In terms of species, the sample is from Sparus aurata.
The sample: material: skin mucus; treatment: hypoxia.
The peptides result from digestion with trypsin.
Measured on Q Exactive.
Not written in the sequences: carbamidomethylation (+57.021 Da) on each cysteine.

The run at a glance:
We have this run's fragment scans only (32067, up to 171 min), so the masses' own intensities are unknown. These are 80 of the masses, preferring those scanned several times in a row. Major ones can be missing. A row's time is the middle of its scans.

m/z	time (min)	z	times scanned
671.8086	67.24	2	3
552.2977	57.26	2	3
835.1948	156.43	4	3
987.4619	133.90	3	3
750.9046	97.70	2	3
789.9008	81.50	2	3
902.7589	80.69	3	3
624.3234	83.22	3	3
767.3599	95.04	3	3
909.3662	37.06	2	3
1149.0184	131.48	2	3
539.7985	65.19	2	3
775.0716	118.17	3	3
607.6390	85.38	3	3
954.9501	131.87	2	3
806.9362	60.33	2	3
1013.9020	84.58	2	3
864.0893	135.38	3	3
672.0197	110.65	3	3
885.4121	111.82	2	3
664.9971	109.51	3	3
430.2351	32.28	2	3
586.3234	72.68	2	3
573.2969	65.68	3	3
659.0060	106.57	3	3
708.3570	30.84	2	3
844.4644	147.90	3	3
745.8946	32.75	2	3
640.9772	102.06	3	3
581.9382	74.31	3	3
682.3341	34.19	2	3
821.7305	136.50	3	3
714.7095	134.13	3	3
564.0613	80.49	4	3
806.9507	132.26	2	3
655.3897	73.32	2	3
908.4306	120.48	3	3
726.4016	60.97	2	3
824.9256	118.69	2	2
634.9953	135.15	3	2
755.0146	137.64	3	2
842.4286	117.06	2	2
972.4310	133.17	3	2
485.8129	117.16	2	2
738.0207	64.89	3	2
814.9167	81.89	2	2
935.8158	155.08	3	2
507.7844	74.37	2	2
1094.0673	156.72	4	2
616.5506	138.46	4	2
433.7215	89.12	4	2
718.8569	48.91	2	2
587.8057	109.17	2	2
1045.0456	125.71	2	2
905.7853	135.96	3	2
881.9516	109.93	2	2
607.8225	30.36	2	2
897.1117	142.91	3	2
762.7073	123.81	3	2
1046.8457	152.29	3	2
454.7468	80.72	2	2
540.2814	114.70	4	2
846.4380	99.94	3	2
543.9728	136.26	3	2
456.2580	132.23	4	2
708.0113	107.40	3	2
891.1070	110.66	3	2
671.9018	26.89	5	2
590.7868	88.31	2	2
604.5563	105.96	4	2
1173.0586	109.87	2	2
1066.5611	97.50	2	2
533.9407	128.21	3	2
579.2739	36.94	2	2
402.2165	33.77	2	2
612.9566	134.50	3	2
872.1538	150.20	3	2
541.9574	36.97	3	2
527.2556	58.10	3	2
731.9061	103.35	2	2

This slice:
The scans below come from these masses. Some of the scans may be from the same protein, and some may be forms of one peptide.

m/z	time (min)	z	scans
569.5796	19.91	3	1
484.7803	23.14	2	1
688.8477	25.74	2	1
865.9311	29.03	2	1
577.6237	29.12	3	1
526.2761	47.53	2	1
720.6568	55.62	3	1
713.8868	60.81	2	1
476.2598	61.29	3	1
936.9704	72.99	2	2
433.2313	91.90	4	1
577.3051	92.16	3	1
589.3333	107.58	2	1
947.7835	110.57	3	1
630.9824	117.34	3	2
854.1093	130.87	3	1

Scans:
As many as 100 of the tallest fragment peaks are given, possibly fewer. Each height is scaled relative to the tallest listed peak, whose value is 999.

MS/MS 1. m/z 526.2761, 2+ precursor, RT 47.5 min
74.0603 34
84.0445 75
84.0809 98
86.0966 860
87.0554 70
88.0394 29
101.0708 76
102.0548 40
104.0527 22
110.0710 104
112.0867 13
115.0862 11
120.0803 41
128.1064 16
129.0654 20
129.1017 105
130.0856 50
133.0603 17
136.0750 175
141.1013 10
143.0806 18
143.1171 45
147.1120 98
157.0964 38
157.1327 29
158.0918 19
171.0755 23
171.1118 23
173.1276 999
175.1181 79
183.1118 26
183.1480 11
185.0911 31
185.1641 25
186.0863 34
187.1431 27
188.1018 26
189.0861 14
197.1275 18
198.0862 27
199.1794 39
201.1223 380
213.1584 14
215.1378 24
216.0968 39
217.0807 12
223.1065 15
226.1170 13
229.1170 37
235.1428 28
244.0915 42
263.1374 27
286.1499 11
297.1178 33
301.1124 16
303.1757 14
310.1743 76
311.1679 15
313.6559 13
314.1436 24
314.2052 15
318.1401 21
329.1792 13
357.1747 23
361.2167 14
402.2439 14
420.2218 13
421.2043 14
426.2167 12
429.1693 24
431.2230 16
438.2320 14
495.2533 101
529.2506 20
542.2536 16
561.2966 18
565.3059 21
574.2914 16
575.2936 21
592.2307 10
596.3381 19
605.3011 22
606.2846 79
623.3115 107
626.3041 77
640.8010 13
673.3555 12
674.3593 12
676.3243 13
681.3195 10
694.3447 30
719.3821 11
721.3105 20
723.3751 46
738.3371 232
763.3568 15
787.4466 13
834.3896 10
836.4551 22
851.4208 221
Proposed peptide: SLLDQGQYK
Chance of being right: 99%
From: Probable E3 ubiquitin-protein ligase ARI5 (si:ch211-212k18.15, A0A671V2J0)
Assignments: 84.0445 is imm. Q-NH3, 84.0809 is imm. K-NH3, 86.0966 is imm. L/I, 88.0394 is imm. D, 101.0708 is imm. Q, 129.1017 is y_1-H2O+, 130.0856 is y_1-NH3+, 136.0750 is imm. Y, 147.1120 is y_1+, 158.0918 is QG-CO internal, 173.1276 is a_2+, 183.1118 is b_2-H2O+, 186.0863 is QG internal, 201.1223 is b_2+, 216.0968 is DQ-CO internal, 229.1170 is LD internal, 244.0915 is DQ internal, 301.1124 is DQG internal, 310.1743 is y_2+, 314.1436 is QGQ internal, 314.2052 is b_3+, 357.1747 is LDQ internal, 420.2218 is y_3-H2O+, 421.2043 is y_3-NH3+, 426.2167 is y_7++, 429.1693 is DQGQ internal, 438.2320 is y_3+, 495.2533 is y_4+, 606.2846 is y_5-NH3+, 623.3115 is y_5+, 721.3105 is y_6-NH3+, 738.3371 is y_6+, 834.3896 is y_7-NH3+, 851.4208 is y_7+

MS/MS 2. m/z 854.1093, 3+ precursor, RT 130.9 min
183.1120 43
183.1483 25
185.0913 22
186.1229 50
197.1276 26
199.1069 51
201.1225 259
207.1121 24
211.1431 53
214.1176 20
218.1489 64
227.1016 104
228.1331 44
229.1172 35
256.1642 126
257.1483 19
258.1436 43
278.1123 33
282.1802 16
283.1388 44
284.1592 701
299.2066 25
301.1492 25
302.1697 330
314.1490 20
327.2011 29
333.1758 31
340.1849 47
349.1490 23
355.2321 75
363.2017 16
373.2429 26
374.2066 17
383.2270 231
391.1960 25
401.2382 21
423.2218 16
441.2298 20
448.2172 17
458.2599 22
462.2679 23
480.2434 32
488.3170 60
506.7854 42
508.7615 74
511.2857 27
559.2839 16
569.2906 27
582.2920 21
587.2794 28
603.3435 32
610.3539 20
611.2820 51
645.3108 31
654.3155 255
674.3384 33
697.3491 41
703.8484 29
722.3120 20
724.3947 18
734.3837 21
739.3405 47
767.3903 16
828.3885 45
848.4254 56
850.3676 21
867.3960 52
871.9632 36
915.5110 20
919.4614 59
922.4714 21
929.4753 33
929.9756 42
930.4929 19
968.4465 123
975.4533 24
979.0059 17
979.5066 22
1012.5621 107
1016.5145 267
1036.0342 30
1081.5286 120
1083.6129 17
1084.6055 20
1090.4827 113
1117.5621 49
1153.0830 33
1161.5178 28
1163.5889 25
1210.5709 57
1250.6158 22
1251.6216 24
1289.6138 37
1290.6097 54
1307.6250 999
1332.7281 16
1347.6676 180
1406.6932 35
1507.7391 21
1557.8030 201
Proposed peptide: VGVAYNVDGKPLPSFPANMDVLTR
Chance of being right: 99%
From: Adenylosuccinate synthetase (adssl, A0A671TPA6)
Assignments: 186.1229 is y_3-H2O++, 228.1331 is GVA internal, 256.1642 is b_3+, 283.1388 is PAN internal, 299.2066 is a_4+, 301.1492 is DGK internal, 327.2011 is b_4+, 349.1490 is AYN internal, 391.1960 is GVAY internal, 448.2172 is VAYN internal, 488.3170 is y_4+, 508.7615 is y_9++, 582.2920 is y_10++, 587.2794 is b_6-NH3+, 603.3435 is y_5+, 674.3384 is y_12++, 734.3837 is y_6+, 848.4254 is y_7+, 871.9632 is y_16++, 919.4614 is y_8+, 929.4753 is y_17++, 929.9756 is y_17++ isotope, 979.0059 is y_18++, 979.5066 is y_18++ isotope, 1016.5145 is y_9+, 1036.0342 is y_19++, 1117.5621 is y_20++, 1153.0830 is y_21++, 1163.5889 is y_10+, 1250.6158 is y_11+, 1251.6216 is y_11+ isotope, 1347.6676 is y_12+, 1557.8030 is y_14+

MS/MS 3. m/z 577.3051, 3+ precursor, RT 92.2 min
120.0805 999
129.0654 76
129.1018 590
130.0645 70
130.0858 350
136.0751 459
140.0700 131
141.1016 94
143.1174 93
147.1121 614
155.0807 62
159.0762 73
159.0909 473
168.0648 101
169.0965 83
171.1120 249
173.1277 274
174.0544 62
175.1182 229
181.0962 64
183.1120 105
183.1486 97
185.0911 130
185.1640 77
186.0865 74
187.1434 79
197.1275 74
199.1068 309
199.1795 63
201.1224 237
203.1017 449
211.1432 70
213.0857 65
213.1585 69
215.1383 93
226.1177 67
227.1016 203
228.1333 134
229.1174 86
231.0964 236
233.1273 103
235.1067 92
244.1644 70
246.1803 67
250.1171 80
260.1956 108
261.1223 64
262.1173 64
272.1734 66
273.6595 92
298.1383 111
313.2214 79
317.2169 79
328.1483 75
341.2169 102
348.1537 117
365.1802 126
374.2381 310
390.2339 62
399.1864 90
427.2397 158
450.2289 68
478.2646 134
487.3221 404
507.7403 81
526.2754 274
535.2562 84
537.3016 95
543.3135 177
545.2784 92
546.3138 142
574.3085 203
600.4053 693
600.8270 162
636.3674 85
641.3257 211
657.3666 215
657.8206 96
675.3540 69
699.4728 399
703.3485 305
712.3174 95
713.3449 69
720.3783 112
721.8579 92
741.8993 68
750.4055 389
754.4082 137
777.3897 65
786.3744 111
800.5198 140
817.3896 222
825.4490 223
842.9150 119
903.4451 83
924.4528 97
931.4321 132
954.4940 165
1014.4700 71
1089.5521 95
Proposed peptide: TEWLDGRHVVFGSVK
Chance of being right: 99%
From: Peptidyl-prolyl cis-trans isomerase (PPIF, A0A671XFE4)
Assignments: 120.0805 is imm. F, 129.1018 is y_1-H2O+, 130.0858 is y_1-NH3+, 147.1121 is y_1+, 159.0909 is imm. W, 203.1017 is a_2+, 213.0857 is b_2-H2O+, 231.0964 is b_2+, 246.1803 is y_2+, 390.2339 is y_4+, 537.3016 is y_5+, 543.3135 is y_10++, 600.8270 is y_11++, 636.3674 is y_6+, 657.3666 is y_12++, 741.8993 is y_13-NH3++, 750.4055 is y_13++
Likely also present: GRVNFENNTVILGGLK (3+), giving 260.1956 is y_2+, 317.2169 is y_3+, 374.2381 is y_4+, 427.2397 is b_4+, 487.3221 is y_5+, 574.3085 is b_5+, 600.4053 is y_6+, 699.4728 is y_7+, 703.3485 is b_6+, 800.5198 is y_8+, 817.3896 is b_7+, 931.4321 is b_8+

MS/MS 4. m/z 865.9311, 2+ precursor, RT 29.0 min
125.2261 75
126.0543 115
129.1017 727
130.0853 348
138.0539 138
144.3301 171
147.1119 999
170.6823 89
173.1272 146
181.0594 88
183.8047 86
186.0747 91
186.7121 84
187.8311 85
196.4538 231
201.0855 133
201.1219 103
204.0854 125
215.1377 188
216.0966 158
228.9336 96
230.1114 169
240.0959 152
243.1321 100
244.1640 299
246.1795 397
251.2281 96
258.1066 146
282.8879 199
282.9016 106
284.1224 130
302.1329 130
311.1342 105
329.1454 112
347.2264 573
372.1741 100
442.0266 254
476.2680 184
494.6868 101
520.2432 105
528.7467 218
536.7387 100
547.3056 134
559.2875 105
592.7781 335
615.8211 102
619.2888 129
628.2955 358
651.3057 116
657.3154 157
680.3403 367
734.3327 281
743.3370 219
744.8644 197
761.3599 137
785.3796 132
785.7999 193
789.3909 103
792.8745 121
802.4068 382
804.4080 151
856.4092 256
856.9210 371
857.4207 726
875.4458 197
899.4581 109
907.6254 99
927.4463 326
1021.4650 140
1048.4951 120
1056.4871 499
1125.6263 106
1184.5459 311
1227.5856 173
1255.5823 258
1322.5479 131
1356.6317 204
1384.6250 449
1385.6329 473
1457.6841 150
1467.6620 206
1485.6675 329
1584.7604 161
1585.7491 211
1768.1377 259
Proposed peptide: LEEERQAAEQAETVK
Chance of being right: 99%
From: Probable ATP-dependent RNA helicase DDX46 (DDX46, A0A671Y5G7)
Assignments: 129.1017 is y_1-H2O+, 130.0853 is y_1-NH3+, 147.1119 is y_1+, 173.1272 is TV-CO internal, 201.0855 is AE internal, 201.1219 is TV internal, 215.1377 is a_2+, 230.1114 is EQ-CO internal, 240.0959 is EQ-H2O internal, 243.1321 is b_2+, 246.1795 is y_2+, 258.1066 is EQ internal, 284.1224 is AET-H2O internal, 302.1329 is AET internal, 311.1342 is AEQ-H2O internal, 329.1454 is AEQ internal, 347.2264 is y_3+, 372.1741 is b_3+, 476.2680 is y_4+, 528.7467 is b_9++, 547.3056 is y_5+, 592.7781 is b_10++, 615.8211 is y_11++, 619.2888 is b_11-H2O++, 628.2955 is b_11++, 657.3154 is b_5+, 680.3403 is y_12++, 734.3327 is b_13-H2O++, 743.3370 is b_13++, 744.8644 is y_13++, 785.3796 is b_6+, 792.8745 is b_14++, 804.4080 is y_7+, 856.4092 is b_7+, 856.9210 is precursor-H2O++, 857.4207 is precursor-H2O++ isotope, 875.4458 is y_8+, 899.4581 is a_8+, 927.4463 is b_8+, 1056.4871 is b_9+, 1184.5459 is b_10+, 1227.5856 is a_11+, 1255.5823 is b_11+, 1356.6317 is a_12+, 1384.6250 is b_12+, 1385.6329 is b_12+ isotope, 1457.6841 is a_13+, 1467.6620 is b_13-H2O+, 1485.6675 is b_13+

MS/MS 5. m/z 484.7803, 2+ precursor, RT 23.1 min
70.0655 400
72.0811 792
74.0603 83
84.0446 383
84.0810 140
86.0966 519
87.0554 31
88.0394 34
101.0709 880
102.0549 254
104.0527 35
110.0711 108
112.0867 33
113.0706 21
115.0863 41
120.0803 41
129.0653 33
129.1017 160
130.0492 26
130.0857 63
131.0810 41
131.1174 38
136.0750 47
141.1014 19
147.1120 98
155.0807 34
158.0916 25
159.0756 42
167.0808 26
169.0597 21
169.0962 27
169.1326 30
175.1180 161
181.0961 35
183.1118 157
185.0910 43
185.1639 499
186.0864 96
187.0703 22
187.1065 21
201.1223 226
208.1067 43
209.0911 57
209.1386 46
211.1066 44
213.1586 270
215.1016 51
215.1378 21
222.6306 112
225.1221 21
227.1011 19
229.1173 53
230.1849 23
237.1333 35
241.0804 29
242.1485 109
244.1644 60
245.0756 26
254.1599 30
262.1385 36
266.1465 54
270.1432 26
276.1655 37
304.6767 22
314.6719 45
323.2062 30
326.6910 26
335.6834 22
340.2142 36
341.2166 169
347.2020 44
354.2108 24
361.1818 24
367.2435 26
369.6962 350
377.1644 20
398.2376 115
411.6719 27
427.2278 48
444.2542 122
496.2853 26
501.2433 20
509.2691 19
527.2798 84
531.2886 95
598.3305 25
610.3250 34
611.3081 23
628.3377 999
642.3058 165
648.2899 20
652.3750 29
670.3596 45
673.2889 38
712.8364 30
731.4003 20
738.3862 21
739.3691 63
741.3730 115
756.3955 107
Proposed peptide: VLQPSPATR
Chance of being right: 99%
From: Rab11 family-interacting protein 1-like (rab11fip1a, A0A671U9P5)
Assignments: 70.0655 is imm. P, 72.0811 is imm. V, 74.0603 is imm. T, 84.0446 is imm. Q-NH3, 86.0966 is imm. L/I, 101.0709 is imm. Q, 112.0867 is imm. R-NH3, 141.1014 is PA-CO internal, 158.0916 is y_1-NH3+, 167.0808 is PS-H2O internal, 169.0962 is PA internal, 175.1180 is y_1+, 185.0910 is PS internal, 185.1639 is a_2+, 213.1586 is b_2+, 222.6306 is y_4++, 242.1485 is LQ internal, 266.1465 is y_5++, 270.1432 is PAT internal, 276.1655 is y_2+, 314.6719 is y_6++, 323.2062 is b_3-H2O+, 341.2166 is b_3+, 347.2020 is y_3+, 369.6962 is y_7-H2O++, 427.2278 is y_4-NH3+, 444.2542 is y_4+, 531.2886 is y_5+, 610.3250 is y_6-H2O+, 611.3081 is y_6-NH3+, 628.3377 is y_6+, 738.3862 is y_7-H2O+, 739.3691 is y_7-NH3+, 756.3955 is y_7+
Likely also present: EVVDEGPPK (2+), giving 147.1120 is y_1+, 229.1173 is b_2+, 244.1644 is y_2+, 398.2376 is y_4+, 527.2798 is y_5+, 642.3058 is y_6+, 741.3730 is y_7+

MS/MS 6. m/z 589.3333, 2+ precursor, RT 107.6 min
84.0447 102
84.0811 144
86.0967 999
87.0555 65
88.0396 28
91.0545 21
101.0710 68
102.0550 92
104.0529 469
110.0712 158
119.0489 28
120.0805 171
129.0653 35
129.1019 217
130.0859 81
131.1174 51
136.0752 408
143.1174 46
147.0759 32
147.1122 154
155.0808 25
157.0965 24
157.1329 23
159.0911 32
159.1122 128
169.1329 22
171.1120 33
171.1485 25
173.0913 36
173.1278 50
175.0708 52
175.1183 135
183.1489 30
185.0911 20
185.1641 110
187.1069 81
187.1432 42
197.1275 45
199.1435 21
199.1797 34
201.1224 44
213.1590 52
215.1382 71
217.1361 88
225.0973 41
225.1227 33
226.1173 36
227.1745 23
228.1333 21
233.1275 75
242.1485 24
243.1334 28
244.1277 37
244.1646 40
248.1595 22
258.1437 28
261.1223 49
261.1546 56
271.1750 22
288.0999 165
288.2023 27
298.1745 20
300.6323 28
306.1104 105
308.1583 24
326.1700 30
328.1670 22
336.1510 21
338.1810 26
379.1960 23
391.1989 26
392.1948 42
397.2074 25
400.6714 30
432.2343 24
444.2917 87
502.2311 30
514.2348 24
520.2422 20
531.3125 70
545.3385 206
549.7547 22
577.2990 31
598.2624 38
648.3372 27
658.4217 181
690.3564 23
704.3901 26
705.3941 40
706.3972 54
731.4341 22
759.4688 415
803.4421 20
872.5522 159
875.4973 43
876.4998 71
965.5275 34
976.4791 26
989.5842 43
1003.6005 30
Proposed peptide: SSMLTITGVLR
Chance of being right: 99%
From: Carcinoembryonic antigen-related cell adhesion molecule 20-like (LOC115577700, A0A671TXM6)
Assignments: 86.0967 is imm. L/I, 104.0529 is imm. M, 129.1019 is GV-CO internal, 147.0759 is a_2+, 157.0965 is GV internal, 175.0708 is b_2+, 175.1183 is y_1+, 185.1641 is VL-CO internal, 187.1432 is LT-CO internal, 197.1275 is LT-H2O internal, 213.1590 is VL internal, 215.1382 is LT internal, 258.1437 is TGV internal, 271.1750 is y_2-NH3+, 288.0999 is b_3-H2O+, 288.2023 is y_2+, 306.1104 is b_3+, 444.2917 is y_4+, 502.2311 is b_5-H2O+, 520.2422 is b_5+, 545.3385 is y_5+, 658.4217 is y_6+, 759.4688 is y_7+, 872.5522 is y_8+, 1003.6005 is y_9+

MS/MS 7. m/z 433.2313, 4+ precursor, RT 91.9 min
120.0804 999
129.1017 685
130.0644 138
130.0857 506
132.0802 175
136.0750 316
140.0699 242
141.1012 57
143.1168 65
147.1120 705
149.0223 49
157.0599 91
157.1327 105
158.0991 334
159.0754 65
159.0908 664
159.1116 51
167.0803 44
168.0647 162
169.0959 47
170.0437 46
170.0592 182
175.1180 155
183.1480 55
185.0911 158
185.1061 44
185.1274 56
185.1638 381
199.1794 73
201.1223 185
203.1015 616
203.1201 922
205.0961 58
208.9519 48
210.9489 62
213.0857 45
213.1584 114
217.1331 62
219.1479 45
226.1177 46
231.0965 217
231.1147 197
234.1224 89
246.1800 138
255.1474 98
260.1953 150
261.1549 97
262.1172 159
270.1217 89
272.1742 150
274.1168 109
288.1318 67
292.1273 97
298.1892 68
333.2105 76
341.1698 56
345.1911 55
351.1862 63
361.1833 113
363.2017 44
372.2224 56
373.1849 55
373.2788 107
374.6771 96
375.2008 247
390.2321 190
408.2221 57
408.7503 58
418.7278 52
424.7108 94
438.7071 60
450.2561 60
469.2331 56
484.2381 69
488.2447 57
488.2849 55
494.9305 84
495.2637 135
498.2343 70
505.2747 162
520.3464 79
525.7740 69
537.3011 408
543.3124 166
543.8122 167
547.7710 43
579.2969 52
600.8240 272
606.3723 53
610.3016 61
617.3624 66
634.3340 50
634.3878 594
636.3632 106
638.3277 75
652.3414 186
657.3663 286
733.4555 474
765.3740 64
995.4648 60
The same neutral mass as scan 3, at another charge and at about the same time. The peaks in common include that scan's y_1+, y_2+, y_4+, y_5+, y_6+, y_10++, y_11++ and y_12++.
Proposed peptide: TEWLDGRHVVFGSVK
Chance of being right: 99%
From: Peptidyl-prolyl cis-trans isomerase (PPIF, A0A671XFE4)
Assignments: 120.0804 is imm. F, 129.1017 is y_1-H2O+, 130.0857 is y_1-NH3+, 147.1120 is y_1+, 159.0908 is imm. W, 203.1015 is a_2+, 213.0857 is b_2-H2O+, 231.0965 is b_2+, 246.1800 is y_2+, 274.1168 is FGS-H2O internal, 292.1273 is FGS internal, 333.2105 is y_3+, 351.1862 is GRH internal, 372.2224 is y_4-H2O+, 390.2321 is y_4+, 450.2561 is GRHV internal, 498.2343 is b_8++, 537.3011 is y_5+, 543.3124 is y_10++, 543.8122 is y_10++ isotope, 547.7710 is b_9++, 600.8240 is y_11++, 636.3632 is y_6+, 657.3663 is y_12++, 995.4648 is b_8+

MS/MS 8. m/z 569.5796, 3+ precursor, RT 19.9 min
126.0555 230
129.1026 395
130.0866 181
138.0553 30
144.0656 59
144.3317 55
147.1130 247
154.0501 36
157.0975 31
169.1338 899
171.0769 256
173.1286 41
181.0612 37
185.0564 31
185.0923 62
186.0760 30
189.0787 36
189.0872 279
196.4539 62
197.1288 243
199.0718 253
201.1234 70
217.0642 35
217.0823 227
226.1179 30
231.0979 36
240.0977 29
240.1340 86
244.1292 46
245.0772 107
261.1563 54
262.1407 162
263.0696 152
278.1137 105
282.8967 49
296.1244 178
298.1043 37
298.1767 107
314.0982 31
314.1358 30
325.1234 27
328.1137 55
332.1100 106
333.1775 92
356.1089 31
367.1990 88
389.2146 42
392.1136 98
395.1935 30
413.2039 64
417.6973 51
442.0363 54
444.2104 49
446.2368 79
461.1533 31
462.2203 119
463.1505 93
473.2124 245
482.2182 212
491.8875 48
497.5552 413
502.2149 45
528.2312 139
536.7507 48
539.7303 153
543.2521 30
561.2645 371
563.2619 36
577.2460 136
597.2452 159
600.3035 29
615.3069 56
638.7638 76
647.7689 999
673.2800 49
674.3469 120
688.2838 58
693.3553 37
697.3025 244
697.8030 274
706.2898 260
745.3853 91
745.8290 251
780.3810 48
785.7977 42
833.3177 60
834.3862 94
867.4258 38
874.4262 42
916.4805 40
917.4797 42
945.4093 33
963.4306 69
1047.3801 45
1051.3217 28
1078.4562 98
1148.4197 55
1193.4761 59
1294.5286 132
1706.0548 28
Proposed peptide: ESPVTDDEKEDEADK
Chance of being right: 99%
From: Protein FAM83H-like (fam83ha, A0A671XJY7)
Assignments: 129.1026 is y_1-H2O+, 130.0866 is y_1-NH3+, 147.1130 is y_1+, 157.0975 is SP-CO internal, 169.1338 is PV-CO internal, 173.1286 is VT-CO internal, 185.0923 is SP internal, 189.0872 is a_2+, 197.1288 is PV internal, 199.0718 is b_2-H2O+, 201.1234 is VT internal, 217.0823 is b_2+, 244.1292 is y_2-H2O+, 245.0772 is DE internal, 262.1407 is y_2+, 296.1244 is b_3-H2O+, 298.1767 is PVT internal, 314.0982 is TDD-H2O internal, 314.1358 is b_3+, 332.1100 is TDD internal, 333.1775 is y_3+, 395.1935 is b_4-H2O+, 413.2039 is b_4+, 417.6973 is y_7++, 444.2104 is y_4-H2O+, 461.1533 is TDDE internal, 462.2203 is y_4+, 473.2124 is y_8-H2O++, 482.2182 is y_8++, 497.5552 is y_13+++, 502.2149 is DEKE internal, 528.2312 is PVTDD internal, 539.7303 is y_9++, 577.2460 is y_5+, 597.2452 is y_10++, 638.7638 is y_11-H2O++, 647.7689 is y_11++, 688.2838 is y_6-H2O+, 697.3025 is y_12++, 697.8030 is y_12++ isotope, 706.2898 is y_6+, 745.8290 is y_13++, 834.3862 is y_7+, 945.4093 is y_8-H2O+, 963.4306 is y_8+, 1078.4562 is y_9+, 1193.4761 is y_10+, 1294.5286 is y_11+

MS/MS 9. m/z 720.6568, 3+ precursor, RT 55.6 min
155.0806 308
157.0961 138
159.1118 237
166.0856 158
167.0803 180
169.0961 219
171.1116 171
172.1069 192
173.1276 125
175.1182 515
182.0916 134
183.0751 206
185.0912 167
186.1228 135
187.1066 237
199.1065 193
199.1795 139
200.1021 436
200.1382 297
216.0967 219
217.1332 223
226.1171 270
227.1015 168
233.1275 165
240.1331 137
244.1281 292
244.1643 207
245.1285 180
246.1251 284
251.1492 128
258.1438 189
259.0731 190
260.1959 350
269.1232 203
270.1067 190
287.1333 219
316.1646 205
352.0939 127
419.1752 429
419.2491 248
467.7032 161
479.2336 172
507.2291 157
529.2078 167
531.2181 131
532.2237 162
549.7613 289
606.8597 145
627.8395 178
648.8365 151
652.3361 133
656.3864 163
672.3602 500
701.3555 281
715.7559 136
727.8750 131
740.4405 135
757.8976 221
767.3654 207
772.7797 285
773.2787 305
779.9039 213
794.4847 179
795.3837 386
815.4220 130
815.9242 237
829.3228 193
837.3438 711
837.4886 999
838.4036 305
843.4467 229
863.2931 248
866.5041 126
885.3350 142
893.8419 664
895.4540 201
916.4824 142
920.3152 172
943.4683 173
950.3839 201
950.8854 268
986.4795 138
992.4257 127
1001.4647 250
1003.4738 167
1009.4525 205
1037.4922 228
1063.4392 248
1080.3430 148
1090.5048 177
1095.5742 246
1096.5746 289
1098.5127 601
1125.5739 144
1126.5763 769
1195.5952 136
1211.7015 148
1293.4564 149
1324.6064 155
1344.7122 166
Proposed peptide: SDRCDNDGCVNHDLELLK
Chance of being right: 90%
From: Probable E3 ubiquitin-protein ligase ARI5 (si:ch211-212k18.15, A0A671V2J0)
Assignments: 260.1959 is y_2+, 715.7559 is b_12++, 773.2787 is b_13++, 863.2931 is b_7+, 885.3350 is b_15-H2O++, 920.3152 is b_8+, 950.8854 is b_16++, 1080.3430 is b_9+, 1293.4564 is b_11+

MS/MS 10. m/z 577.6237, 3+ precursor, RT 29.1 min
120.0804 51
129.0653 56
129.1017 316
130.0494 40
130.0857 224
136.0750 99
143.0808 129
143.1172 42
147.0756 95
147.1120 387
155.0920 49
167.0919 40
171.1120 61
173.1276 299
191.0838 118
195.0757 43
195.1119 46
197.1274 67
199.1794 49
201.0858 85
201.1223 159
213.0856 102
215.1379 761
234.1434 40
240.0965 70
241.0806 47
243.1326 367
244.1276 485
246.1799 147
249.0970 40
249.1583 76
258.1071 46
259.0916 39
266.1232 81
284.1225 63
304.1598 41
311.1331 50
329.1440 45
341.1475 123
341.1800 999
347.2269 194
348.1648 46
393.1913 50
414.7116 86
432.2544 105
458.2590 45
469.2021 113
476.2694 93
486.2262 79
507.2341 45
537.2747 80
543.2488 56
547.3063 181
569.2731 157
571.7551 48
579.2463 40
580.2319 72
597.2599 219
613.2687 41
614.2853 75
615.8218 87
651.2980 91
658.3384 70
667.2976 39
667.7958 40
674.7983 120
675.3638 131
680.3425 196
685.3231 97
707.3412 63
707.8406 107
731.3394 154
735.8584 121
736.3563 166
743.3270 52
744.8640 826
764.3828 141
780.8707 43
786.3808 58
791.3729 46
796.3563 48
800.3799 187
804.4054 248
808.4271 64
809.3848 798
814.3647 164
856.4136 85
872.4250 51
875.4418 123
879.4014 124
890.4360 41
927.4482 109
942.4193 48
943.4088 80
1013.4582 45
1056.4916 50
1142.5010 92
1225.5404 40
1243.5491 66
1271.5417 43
Same neutral mass as scan 4, in a different charge state and at about the same time. The peaks in common include that scan's y_3+, y_4+, y_5+, y_7+, y_8+, y_11++, y_12++ and y_13++.
Proposed peptide: LEEERQAAEQAETVK
Chance of being right: 99%
From: Probable ATP-dependent RNA helicase DDX46 (DDX46, A0A671Y5G7)
Assignments: 129.1017 is y_1-H2O+, 130.0857 is y_1-NH3+, 143.0808 is AA internal, 147.1120 is y_1+, 173.1276 is TV-CO internal, 201.0858 is AE internal, 201.1223 is TV internal, 215.1379 is a_2+, 240.0965 is EQ-H2O internal, 241.0806 is EE-H2O internal, 243.1326 is b_2+, 246.1799 is y_2+, 258.1071 is EQ internal, 259.0916 is EE internal, 311.1331 is AEQ-H2O internal, 329.1440 is AEQ internal, 347.2269 is y_3+, 393.1913 is b_6++, 458.2590 is y_4-H2O+, 476.2694 is y_4+, 543.2488 is EERQ internal, 547.3063 is y_5+, 615.8218 is y_11++, 658.3384 is y_6-NH3+, 675.3638 is y_6+, 680.3425 is y_12++, 735.8584 is y_13-H2O++, 736.3563 is y_13-NH3++, 744.8640 is y_13++, 800.3799 is y_14-H2O++, 804.4054 is y_7+, 809.3848 is y_14++, 856.4136 is b_7+, 875.4418 is y_8+, 927.4482 is b_8+, 1056.4916 is b_9+

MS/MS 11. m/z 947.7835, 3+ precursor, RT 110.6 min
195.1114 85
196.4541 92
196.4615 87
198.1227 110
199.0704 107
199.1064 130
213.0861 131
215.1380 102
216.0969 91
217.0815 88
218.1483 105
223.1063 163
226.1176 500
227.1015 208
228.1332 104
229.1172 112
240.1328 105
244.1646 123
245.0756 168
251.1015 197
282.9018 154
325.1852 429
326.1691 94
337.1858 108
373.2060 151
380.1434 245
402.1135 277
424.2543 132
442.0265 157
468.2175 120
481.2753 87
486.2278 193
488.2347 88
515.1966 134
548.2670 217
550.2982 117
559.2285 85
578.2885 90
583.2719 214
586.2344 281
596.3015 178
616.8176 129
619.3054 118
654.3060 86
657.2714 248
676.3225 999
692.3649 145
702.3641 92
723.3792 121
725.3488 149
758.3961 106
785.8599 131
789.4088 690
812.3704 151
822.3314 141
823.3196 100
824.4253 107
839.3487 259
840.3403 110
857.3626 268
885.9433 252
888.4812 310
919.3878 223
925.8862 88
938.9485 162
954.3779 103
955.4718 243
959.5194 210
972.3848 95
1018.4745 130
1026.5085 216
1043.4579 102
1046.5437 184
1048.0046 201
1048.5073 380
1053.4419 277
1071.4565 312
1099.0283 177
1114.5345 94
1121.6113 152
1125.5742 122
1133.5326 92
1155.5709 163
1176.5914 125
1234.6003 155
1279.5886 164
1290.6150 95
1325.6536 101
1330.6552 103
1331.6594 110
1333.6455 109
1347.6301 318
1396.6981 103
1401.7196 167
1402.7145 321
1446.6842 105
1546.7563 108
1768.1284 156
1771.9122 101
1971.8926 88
Proposed peptide: DVPESENNSVPQVVGDESAVLGASQDAK
Chance of being right: 99%
From: Protein FAM83H-like (fam83ha, A0A671XJY7)
Assignments: 216.0969 is GAS internal, 218.1483 is y_2+, 325.1852 is VPQ internal, 326.1691 is VPE internal, 424.2543 is VPQV internal, 481.2753 is PQVVG internal, 548.2670 is y_5+, 596.3015 is PQVVGD internal, 619.3054 is y_6+, 657.2714 is b_6+, 676.3225 is y_7+, 789.4088 is y_8+, 885.9433 is y_18++, 888.4812 is y_9+, 954.3779 is b_9-H2O+, 959.5194 is y_10+, 972.3848 is b_9+, 1043.4579 is a_10+, 1046.5437 is y_11+, 1053.4419 is b_10-H2O+, 1071.4565 is b_10+, 1290.6150 is y_13+, 1347.6301 is y_14+, 1446.6842 is y_15+

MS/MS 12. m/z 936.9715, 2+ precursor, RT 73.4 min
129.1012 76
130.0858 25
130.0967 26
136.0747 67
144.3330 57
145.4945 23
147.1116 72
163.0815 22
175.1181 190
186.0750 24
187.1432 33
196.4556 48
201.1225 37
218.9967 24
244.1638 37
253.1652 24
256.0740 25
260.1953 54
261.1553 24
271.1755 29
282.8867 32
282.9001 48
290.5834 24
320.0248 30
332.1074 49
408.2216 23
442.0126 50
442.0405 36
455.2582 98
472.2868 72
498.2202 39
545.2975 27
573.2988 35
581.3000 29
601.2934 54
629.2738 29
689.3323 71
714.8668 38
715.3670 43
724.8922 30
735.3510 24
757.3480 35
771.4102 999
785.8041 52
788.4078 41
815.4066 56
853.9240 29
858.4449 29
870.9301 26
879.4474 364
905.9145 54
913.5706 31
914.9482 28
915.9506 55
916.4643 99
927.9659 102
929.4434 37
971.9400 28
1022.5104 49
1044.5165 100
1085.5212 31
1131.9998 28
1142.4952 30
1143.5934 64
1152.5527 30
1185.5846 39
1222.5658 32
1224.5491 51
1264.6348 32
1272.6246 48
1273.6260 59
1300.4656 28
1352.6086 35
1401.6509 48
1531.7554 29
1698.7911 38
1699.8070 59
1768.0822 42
Proposed peptide: DTDLREVQGAVGCPSIR
Chance of being right: 90%
From: Probable E3 ubiquitin-protein ligase ARI5 (si:ch211-212k18.15, A0A671V2J0)
Assignments: 175.1181 is y_1+, 201.1225 is SI internal, 271.1755 is y_2-NH3+, 332.1074 is b_3+, 455.2582 is y_4-NH3+, 472.2868 is y_4+, 573.2988 is a_5+, 601.2934 is b_5+, 689.3323 is y_6+, 714.8668 is y_13++, 715.3670 is y_13++ isotope, 771.4102 is y_14++, 788.4078 is y_7+, 870.9301 is y_16-NH3++, 879.4474 is y_16++, 916.4643 is y_9+, 927.9659 is precursor-H2O++, 1044.5165 is y_10+, 1085.5212 is b_10+, 1143.5934 is y_11+, 1272.6246 is y_12+, 1273.6260 is y_12+ isotope, 1401.6509 is b_13+, 1698.7911 is b_16+, 1699.8070 is b_16+ isotope

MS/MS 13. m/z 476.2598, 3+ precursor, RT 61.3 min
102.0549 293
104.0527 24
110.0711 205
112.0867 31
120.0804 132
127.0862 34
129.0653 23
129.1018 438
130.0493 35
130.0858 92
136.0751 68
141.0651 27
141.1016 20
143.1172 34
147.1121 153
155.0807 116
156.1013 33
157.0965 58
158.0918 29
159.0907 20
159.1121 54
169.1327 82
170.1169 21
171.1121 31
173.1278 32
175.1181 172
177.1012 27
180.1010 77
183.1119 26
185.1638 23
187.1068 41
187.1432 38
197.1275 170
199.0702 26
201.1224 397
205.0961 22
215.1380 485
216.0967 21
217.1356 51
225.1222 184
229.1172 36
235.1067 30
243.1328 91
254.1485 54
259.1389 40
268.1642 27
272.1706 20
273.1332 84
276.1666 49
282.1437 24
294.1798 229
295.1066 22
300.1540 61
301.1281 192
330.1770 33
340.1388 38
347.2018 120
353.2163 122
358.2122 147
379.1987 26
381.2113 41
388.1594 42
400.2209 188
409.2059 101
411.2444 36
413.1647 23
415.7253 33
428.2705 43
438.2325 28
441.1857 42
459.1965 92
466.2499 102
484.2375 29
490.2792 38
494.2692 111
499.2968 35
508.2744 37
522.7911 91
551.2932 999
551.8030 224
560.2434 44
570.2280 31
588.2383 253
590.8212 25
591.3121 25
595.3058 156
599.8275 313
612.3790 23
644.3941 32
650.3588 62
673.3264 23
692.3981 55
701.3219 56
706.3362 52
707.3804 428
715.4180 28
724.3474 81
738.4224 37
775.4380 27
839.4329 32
Proposed peptide: DIPGLTDSTVPRR
Chance of being right: 99%
From: 40S ribosomal protein S6 (RPS6, A0A671WV63)
Assignments: 112.0867 is imm. R-NH3, 158.0918 is y_1-NH3+, 175.1181 is y_1+, 201.1224 is a_2+, 229.1172 is b_2+, 358.2122 is y_6++, 400.2209 is y_11+++, 411.2444 is y_3-NH3+, 415.7253 is y_7++, 428.2705 is y_3+, 466.2499 is y_8++, 522.7911 is y_9++, 590.8212 is y_11-H2O++, 591.3121 is y_11-NH3++, 599.8275 is y_11++, 715.4180 is y_6+
Likely also present: ELGVGFATR (2+), giving 243.1328 is b_2+, 276.1666 is y_2+, 300.1540 is b_3+, 347.2018 is y_3+, 494.2692 is y_4+, 551.2932 is y_5+, 650.3588 is y_6+, 707.3804 is y_7+

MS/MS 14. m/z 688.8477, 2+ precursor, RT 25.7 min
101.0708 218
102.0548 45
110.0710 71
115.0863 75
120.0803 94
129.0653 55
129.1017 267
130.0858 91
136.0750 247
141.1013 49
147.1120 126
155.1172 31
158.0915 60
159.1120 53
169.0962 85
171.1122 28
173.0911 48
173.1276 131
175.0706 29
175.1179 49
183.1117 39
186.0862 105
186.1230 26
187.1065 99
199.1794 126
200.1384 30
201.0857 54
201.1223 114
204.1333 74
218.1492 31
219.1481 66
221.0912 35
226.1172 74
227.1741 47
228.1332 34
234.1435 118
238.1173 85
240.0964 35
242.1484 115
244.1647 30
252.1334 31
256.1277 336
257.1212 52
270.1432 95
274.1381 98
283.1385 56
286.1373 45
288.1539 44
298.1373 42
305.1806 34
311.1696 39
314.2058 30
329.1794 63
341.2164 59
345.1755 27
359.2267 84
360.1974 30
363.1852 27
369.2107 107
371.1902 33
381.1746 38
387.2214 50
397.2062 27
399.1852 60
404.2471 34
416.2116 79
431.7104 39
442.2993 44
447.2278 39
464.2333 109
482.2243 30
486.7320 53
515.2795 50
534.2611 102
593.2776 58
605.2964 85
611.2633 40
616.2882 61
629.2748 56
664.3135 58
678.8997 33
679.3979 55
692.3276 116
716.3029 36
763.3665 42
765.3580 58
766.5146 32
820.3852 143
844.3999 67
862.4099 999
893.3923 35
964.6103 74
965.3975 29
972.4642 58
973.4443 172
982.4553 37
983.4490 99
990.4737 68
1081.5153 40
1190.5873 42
Proposed peptide: VSSLQPTAETESK
Chance of being right: 99%
From: Protein FAM83H-like (fam83ha, A0A671XJY7)
Assignments: 101.0708 is imm. Q, 102.0548 is imm. E, 129.1017 is y_1-H2O+, 130.0858 is y_1-NH3+, 147.1120 is y_1+, 159.1120 is a_2+, 169.0962 is b_2-H2O+, 187.1065 is b_2+, 234.1435 is y_2+, 252.1334 is PTA-H2O internal, 256.1277 is b_3-H2O+, 270.1432 is PTA internal, 274.1381 is b_3+, 288.1539 is SSL internal, 311.1696 is SLQ-H2O internal, 329.1794 is SLQ internal, 345.1755 is y_3-H2O+, 359.2267 is a_4+, 363.1852 is y_3+, 369.2107 is b_4-H2O+, 387.2214 is b_4+, 399.1852 is PTAE internal, 416.2116 is SSLQ internal, 431.7104 is y_8++, 464.2333 is y_4+, 486.7320 is y_9-H2O++, 515.2795 is b_5+, 593.2776 is y_5+, 629.2748 is PTAETE internal, 664.3135 is y_6+, 765.3580 is y_7+, 844.3999 is y_8-H2O+, 862.4099 is y_8+, 972.4642 is y_9-H2O+, 973.4443 is y_9-NH3+, 990.4737 is y_9+, 1190.5873 is y_11+
Likely also present: QGPQPTPVKPVVK (2+), giving 186.0862 is b_2+, 283.1385 is b_3+, 442.2993 is y_4+, 766.5146 is y_7+, 964.6103 is y_9+

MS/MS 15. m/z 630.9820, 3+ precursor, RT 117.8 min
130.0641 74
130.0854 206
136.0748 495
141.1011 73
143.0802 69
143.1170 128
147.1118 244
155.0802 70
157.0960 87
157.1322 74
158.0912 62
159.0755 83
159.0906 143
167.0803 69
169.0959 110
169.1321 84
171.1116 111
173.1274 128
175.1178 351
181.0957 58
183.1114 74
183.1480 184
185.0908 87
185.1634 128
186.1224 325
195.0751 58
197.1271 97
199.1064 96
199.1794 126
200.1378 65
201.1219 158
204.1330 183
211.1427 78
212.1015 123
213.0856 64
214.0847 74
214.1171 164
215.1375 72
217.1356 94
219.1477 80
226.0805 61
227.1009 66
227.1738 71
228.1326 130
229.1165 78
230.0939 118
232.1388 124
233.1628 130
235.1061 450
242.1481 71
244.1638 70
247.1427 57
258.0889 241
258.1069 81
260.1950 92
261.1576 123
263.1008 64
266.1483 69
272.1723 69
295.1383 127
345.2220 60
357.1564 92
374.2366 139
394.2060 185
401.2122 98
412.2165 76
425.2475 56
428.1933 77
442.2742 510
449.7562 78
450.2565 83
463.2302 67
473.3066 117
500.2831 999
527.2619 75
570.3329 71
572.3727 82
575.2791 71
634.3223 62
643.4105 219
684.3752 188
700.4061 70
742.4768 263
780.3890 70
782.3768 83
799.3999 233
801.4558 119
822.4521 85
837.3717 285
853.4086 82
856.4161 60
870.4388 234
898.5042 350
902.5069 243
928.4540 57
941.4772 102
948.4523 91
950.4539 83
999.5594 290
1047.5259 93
Proposed peptide: NPTVYFDIAADNQPLGR
Chance of being right: 99%
From: Peptidyl-prolyl cis-trans isomerase (PPIF, A0A671XFE4)
Assignments: 136.0748 is imm. Y, 158.0912 is y_1-NH3+, 175.1178 is y_1+, 195.0751 is b_2-NH3+, 212.1015 is b_2+, 232.1388 is y_2+, 258.1069 is AAD internal, 295.1383 is b_3-H2O+, 345.2220 is y_3+, 394.2060 is b_4-H2O+, 412.2165 is b_4+, 425.2475 is y_4-NH3+, 442.2742 is y_4+, 570.3329 is y_5+, 575.2791 is b_5+, 684.3752 is y_6+, 782.3768 is y_7-NH3+, 799.3999 is y_7+, 837.3717 is b_7+, 853.4086 is y_8-NH3+, 870.4388 is y_8+, 941.4772 is y_9+, 950.4539 is b_8+

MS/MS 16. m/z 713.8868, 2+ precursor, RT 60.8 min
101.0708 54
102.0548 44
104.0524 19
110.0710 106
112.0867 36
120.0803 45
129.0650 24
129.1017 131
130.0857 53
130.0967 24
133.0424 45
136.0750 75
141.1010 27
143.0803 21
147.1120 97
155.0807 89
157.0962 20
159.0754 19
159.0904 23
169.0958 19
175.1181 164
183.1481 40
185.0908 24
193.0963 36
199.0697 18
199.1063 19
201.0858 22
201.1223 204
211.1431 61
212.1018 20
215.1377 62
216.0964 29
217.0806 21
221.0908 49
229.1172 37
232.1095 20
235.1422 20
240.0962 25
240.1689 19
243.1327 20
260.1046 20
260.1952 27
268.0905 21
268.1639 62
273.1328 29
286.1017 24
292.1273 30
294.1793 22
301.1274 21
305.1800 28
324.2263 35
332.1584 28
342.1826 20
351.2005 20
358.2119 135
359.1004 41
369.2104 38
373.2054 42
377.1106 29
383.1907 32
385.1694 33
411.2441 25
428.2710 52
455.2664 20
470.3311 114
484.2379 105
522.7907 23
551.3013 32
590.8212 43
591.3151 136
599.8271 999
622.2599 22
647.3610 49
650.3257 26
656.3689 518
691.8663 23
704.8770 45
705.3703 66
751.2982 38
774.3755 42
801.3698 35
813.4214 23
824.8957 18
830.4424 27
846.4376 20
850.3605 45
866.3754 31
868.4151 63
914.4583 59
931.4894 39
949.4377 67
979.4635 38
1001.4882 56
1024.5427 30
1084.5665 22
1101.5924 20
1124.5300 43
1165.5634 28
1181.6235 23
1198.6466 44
The same neutral mass as scan 13, at another charge and at about the same time. Recurring here: scan 13's b_2+, y_1+, y_3+, y_6++, y_9++ and y_11++.
Proposed peptide: DIPGLTDSTVPRR
Chance of being right: 99%
From: 40S ribosomal protein S6 (RPS6, A0A671WV63)
Assignments: 112.0867 is imm. R-NH3, 155.0807 is PG internal, 175.1181 is y_1+, 183.1481 is IP-CO internal, 199.0697 is TD-H2O internal, 201.1223 is a_2+, 211.1431 is IP internal, 215.1377 is LT internal, 217.0806 is TD internal, 229.1172 is b_2+, 268.1639 is IPG internal, 358.2119 is y_6++, 369.2104 is PGLT internal, 383.1907 is b_4+, 411.2441 is y_3-NH3+, 428.2710 is y_3+, 484.2379 is PGLTD internal, 522.7907 is y_9++, 551.3013 is y_10++, 590.8212 is y_11-H2O++, 591.3151 is y_11-NH3++, 599.8271 is y_11++, 647.3610 is y_12-H2O++, 656.3689 is y_12++, 704.8770 is precursor-H2O++, 705.3703 is precursor-NH3++, 813.4214 is y_7-NH3+, 830.4424 is y_7+, 914.4583 is y_8-NH3+, 931.4894 is y_8+, 1084.5665 is y_10-NH3+, 1101.5924 is y_10+, 1181.6235 is y_11-NH3+, 1198.6466 is y_11+

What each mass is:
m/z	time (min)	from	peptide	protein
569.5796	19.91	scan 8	ESPVTDDEKEDEADK	fam83ha
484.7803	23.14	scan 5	VLQPSPATR	rab11fip1a
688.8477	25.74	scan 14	VSSLQPTAETESK	fam83ha
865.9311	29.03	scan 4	LEEERQAAEQAETVK	DDX46
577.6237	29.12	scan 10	LEEERQAAEQAETVK	DDX46
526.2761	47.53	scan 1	SLLDQGQYK	si:ch211-212k18.15
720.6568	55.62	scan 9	SDRCDNDGCVNHDLELLK	si:ch211-212k18.15
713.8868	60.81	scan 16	DIPGLTDSTVPRR	RPS6
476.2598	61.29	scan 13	DIPGLTDSTVPRR	RPS6
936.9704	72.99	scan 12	DTDLREVQGAVGCPSIR	si:ch211-212k18.15
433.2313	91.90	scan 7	TEWLDGRHVVFGSVK	PPIF
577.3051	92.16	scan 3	TEWLDGRHVVFGSVK	PPIF
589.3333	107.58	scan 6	SSMLTITGVLR	Carcinoembryonic antigen-related cell adhesion molecule 20-like (A0A671TXM6)
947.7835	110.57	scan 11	DVPESENNSVPQVVGDESAVLGASQDAK	fam83ha
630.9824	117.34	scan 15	NPTVYFDIAADNQPLGR	PPIF
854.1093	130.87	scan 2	VGVAYNVDGKPLPSFPANMDVLTR	adssl

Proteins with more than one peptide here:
- Scans 1, 9 and 12: 3 peptides of Probable E3 ubiquitin-protein ligase ARI5 (si:ch211-212k18.15, A0A671V2J0). These scans cover residues 83-91, 193-210 and 214-230 of its 296 residues.
- Scans 3, 7 and 15: 2 peptides of Peptidyl-prolyl cis-trans isomerase (PPIF, A0A671XFE4). These scans cover residues 31-47 and 147-161 of its 193 residues.
- Scans 8, 11 and 14: 3 peptides of Protein FAM83H-like (fam83ha, A0A671XJY7). These scans cover residues 1165-1177, 1184-1211 and 1505-1519 of its 1568 residues.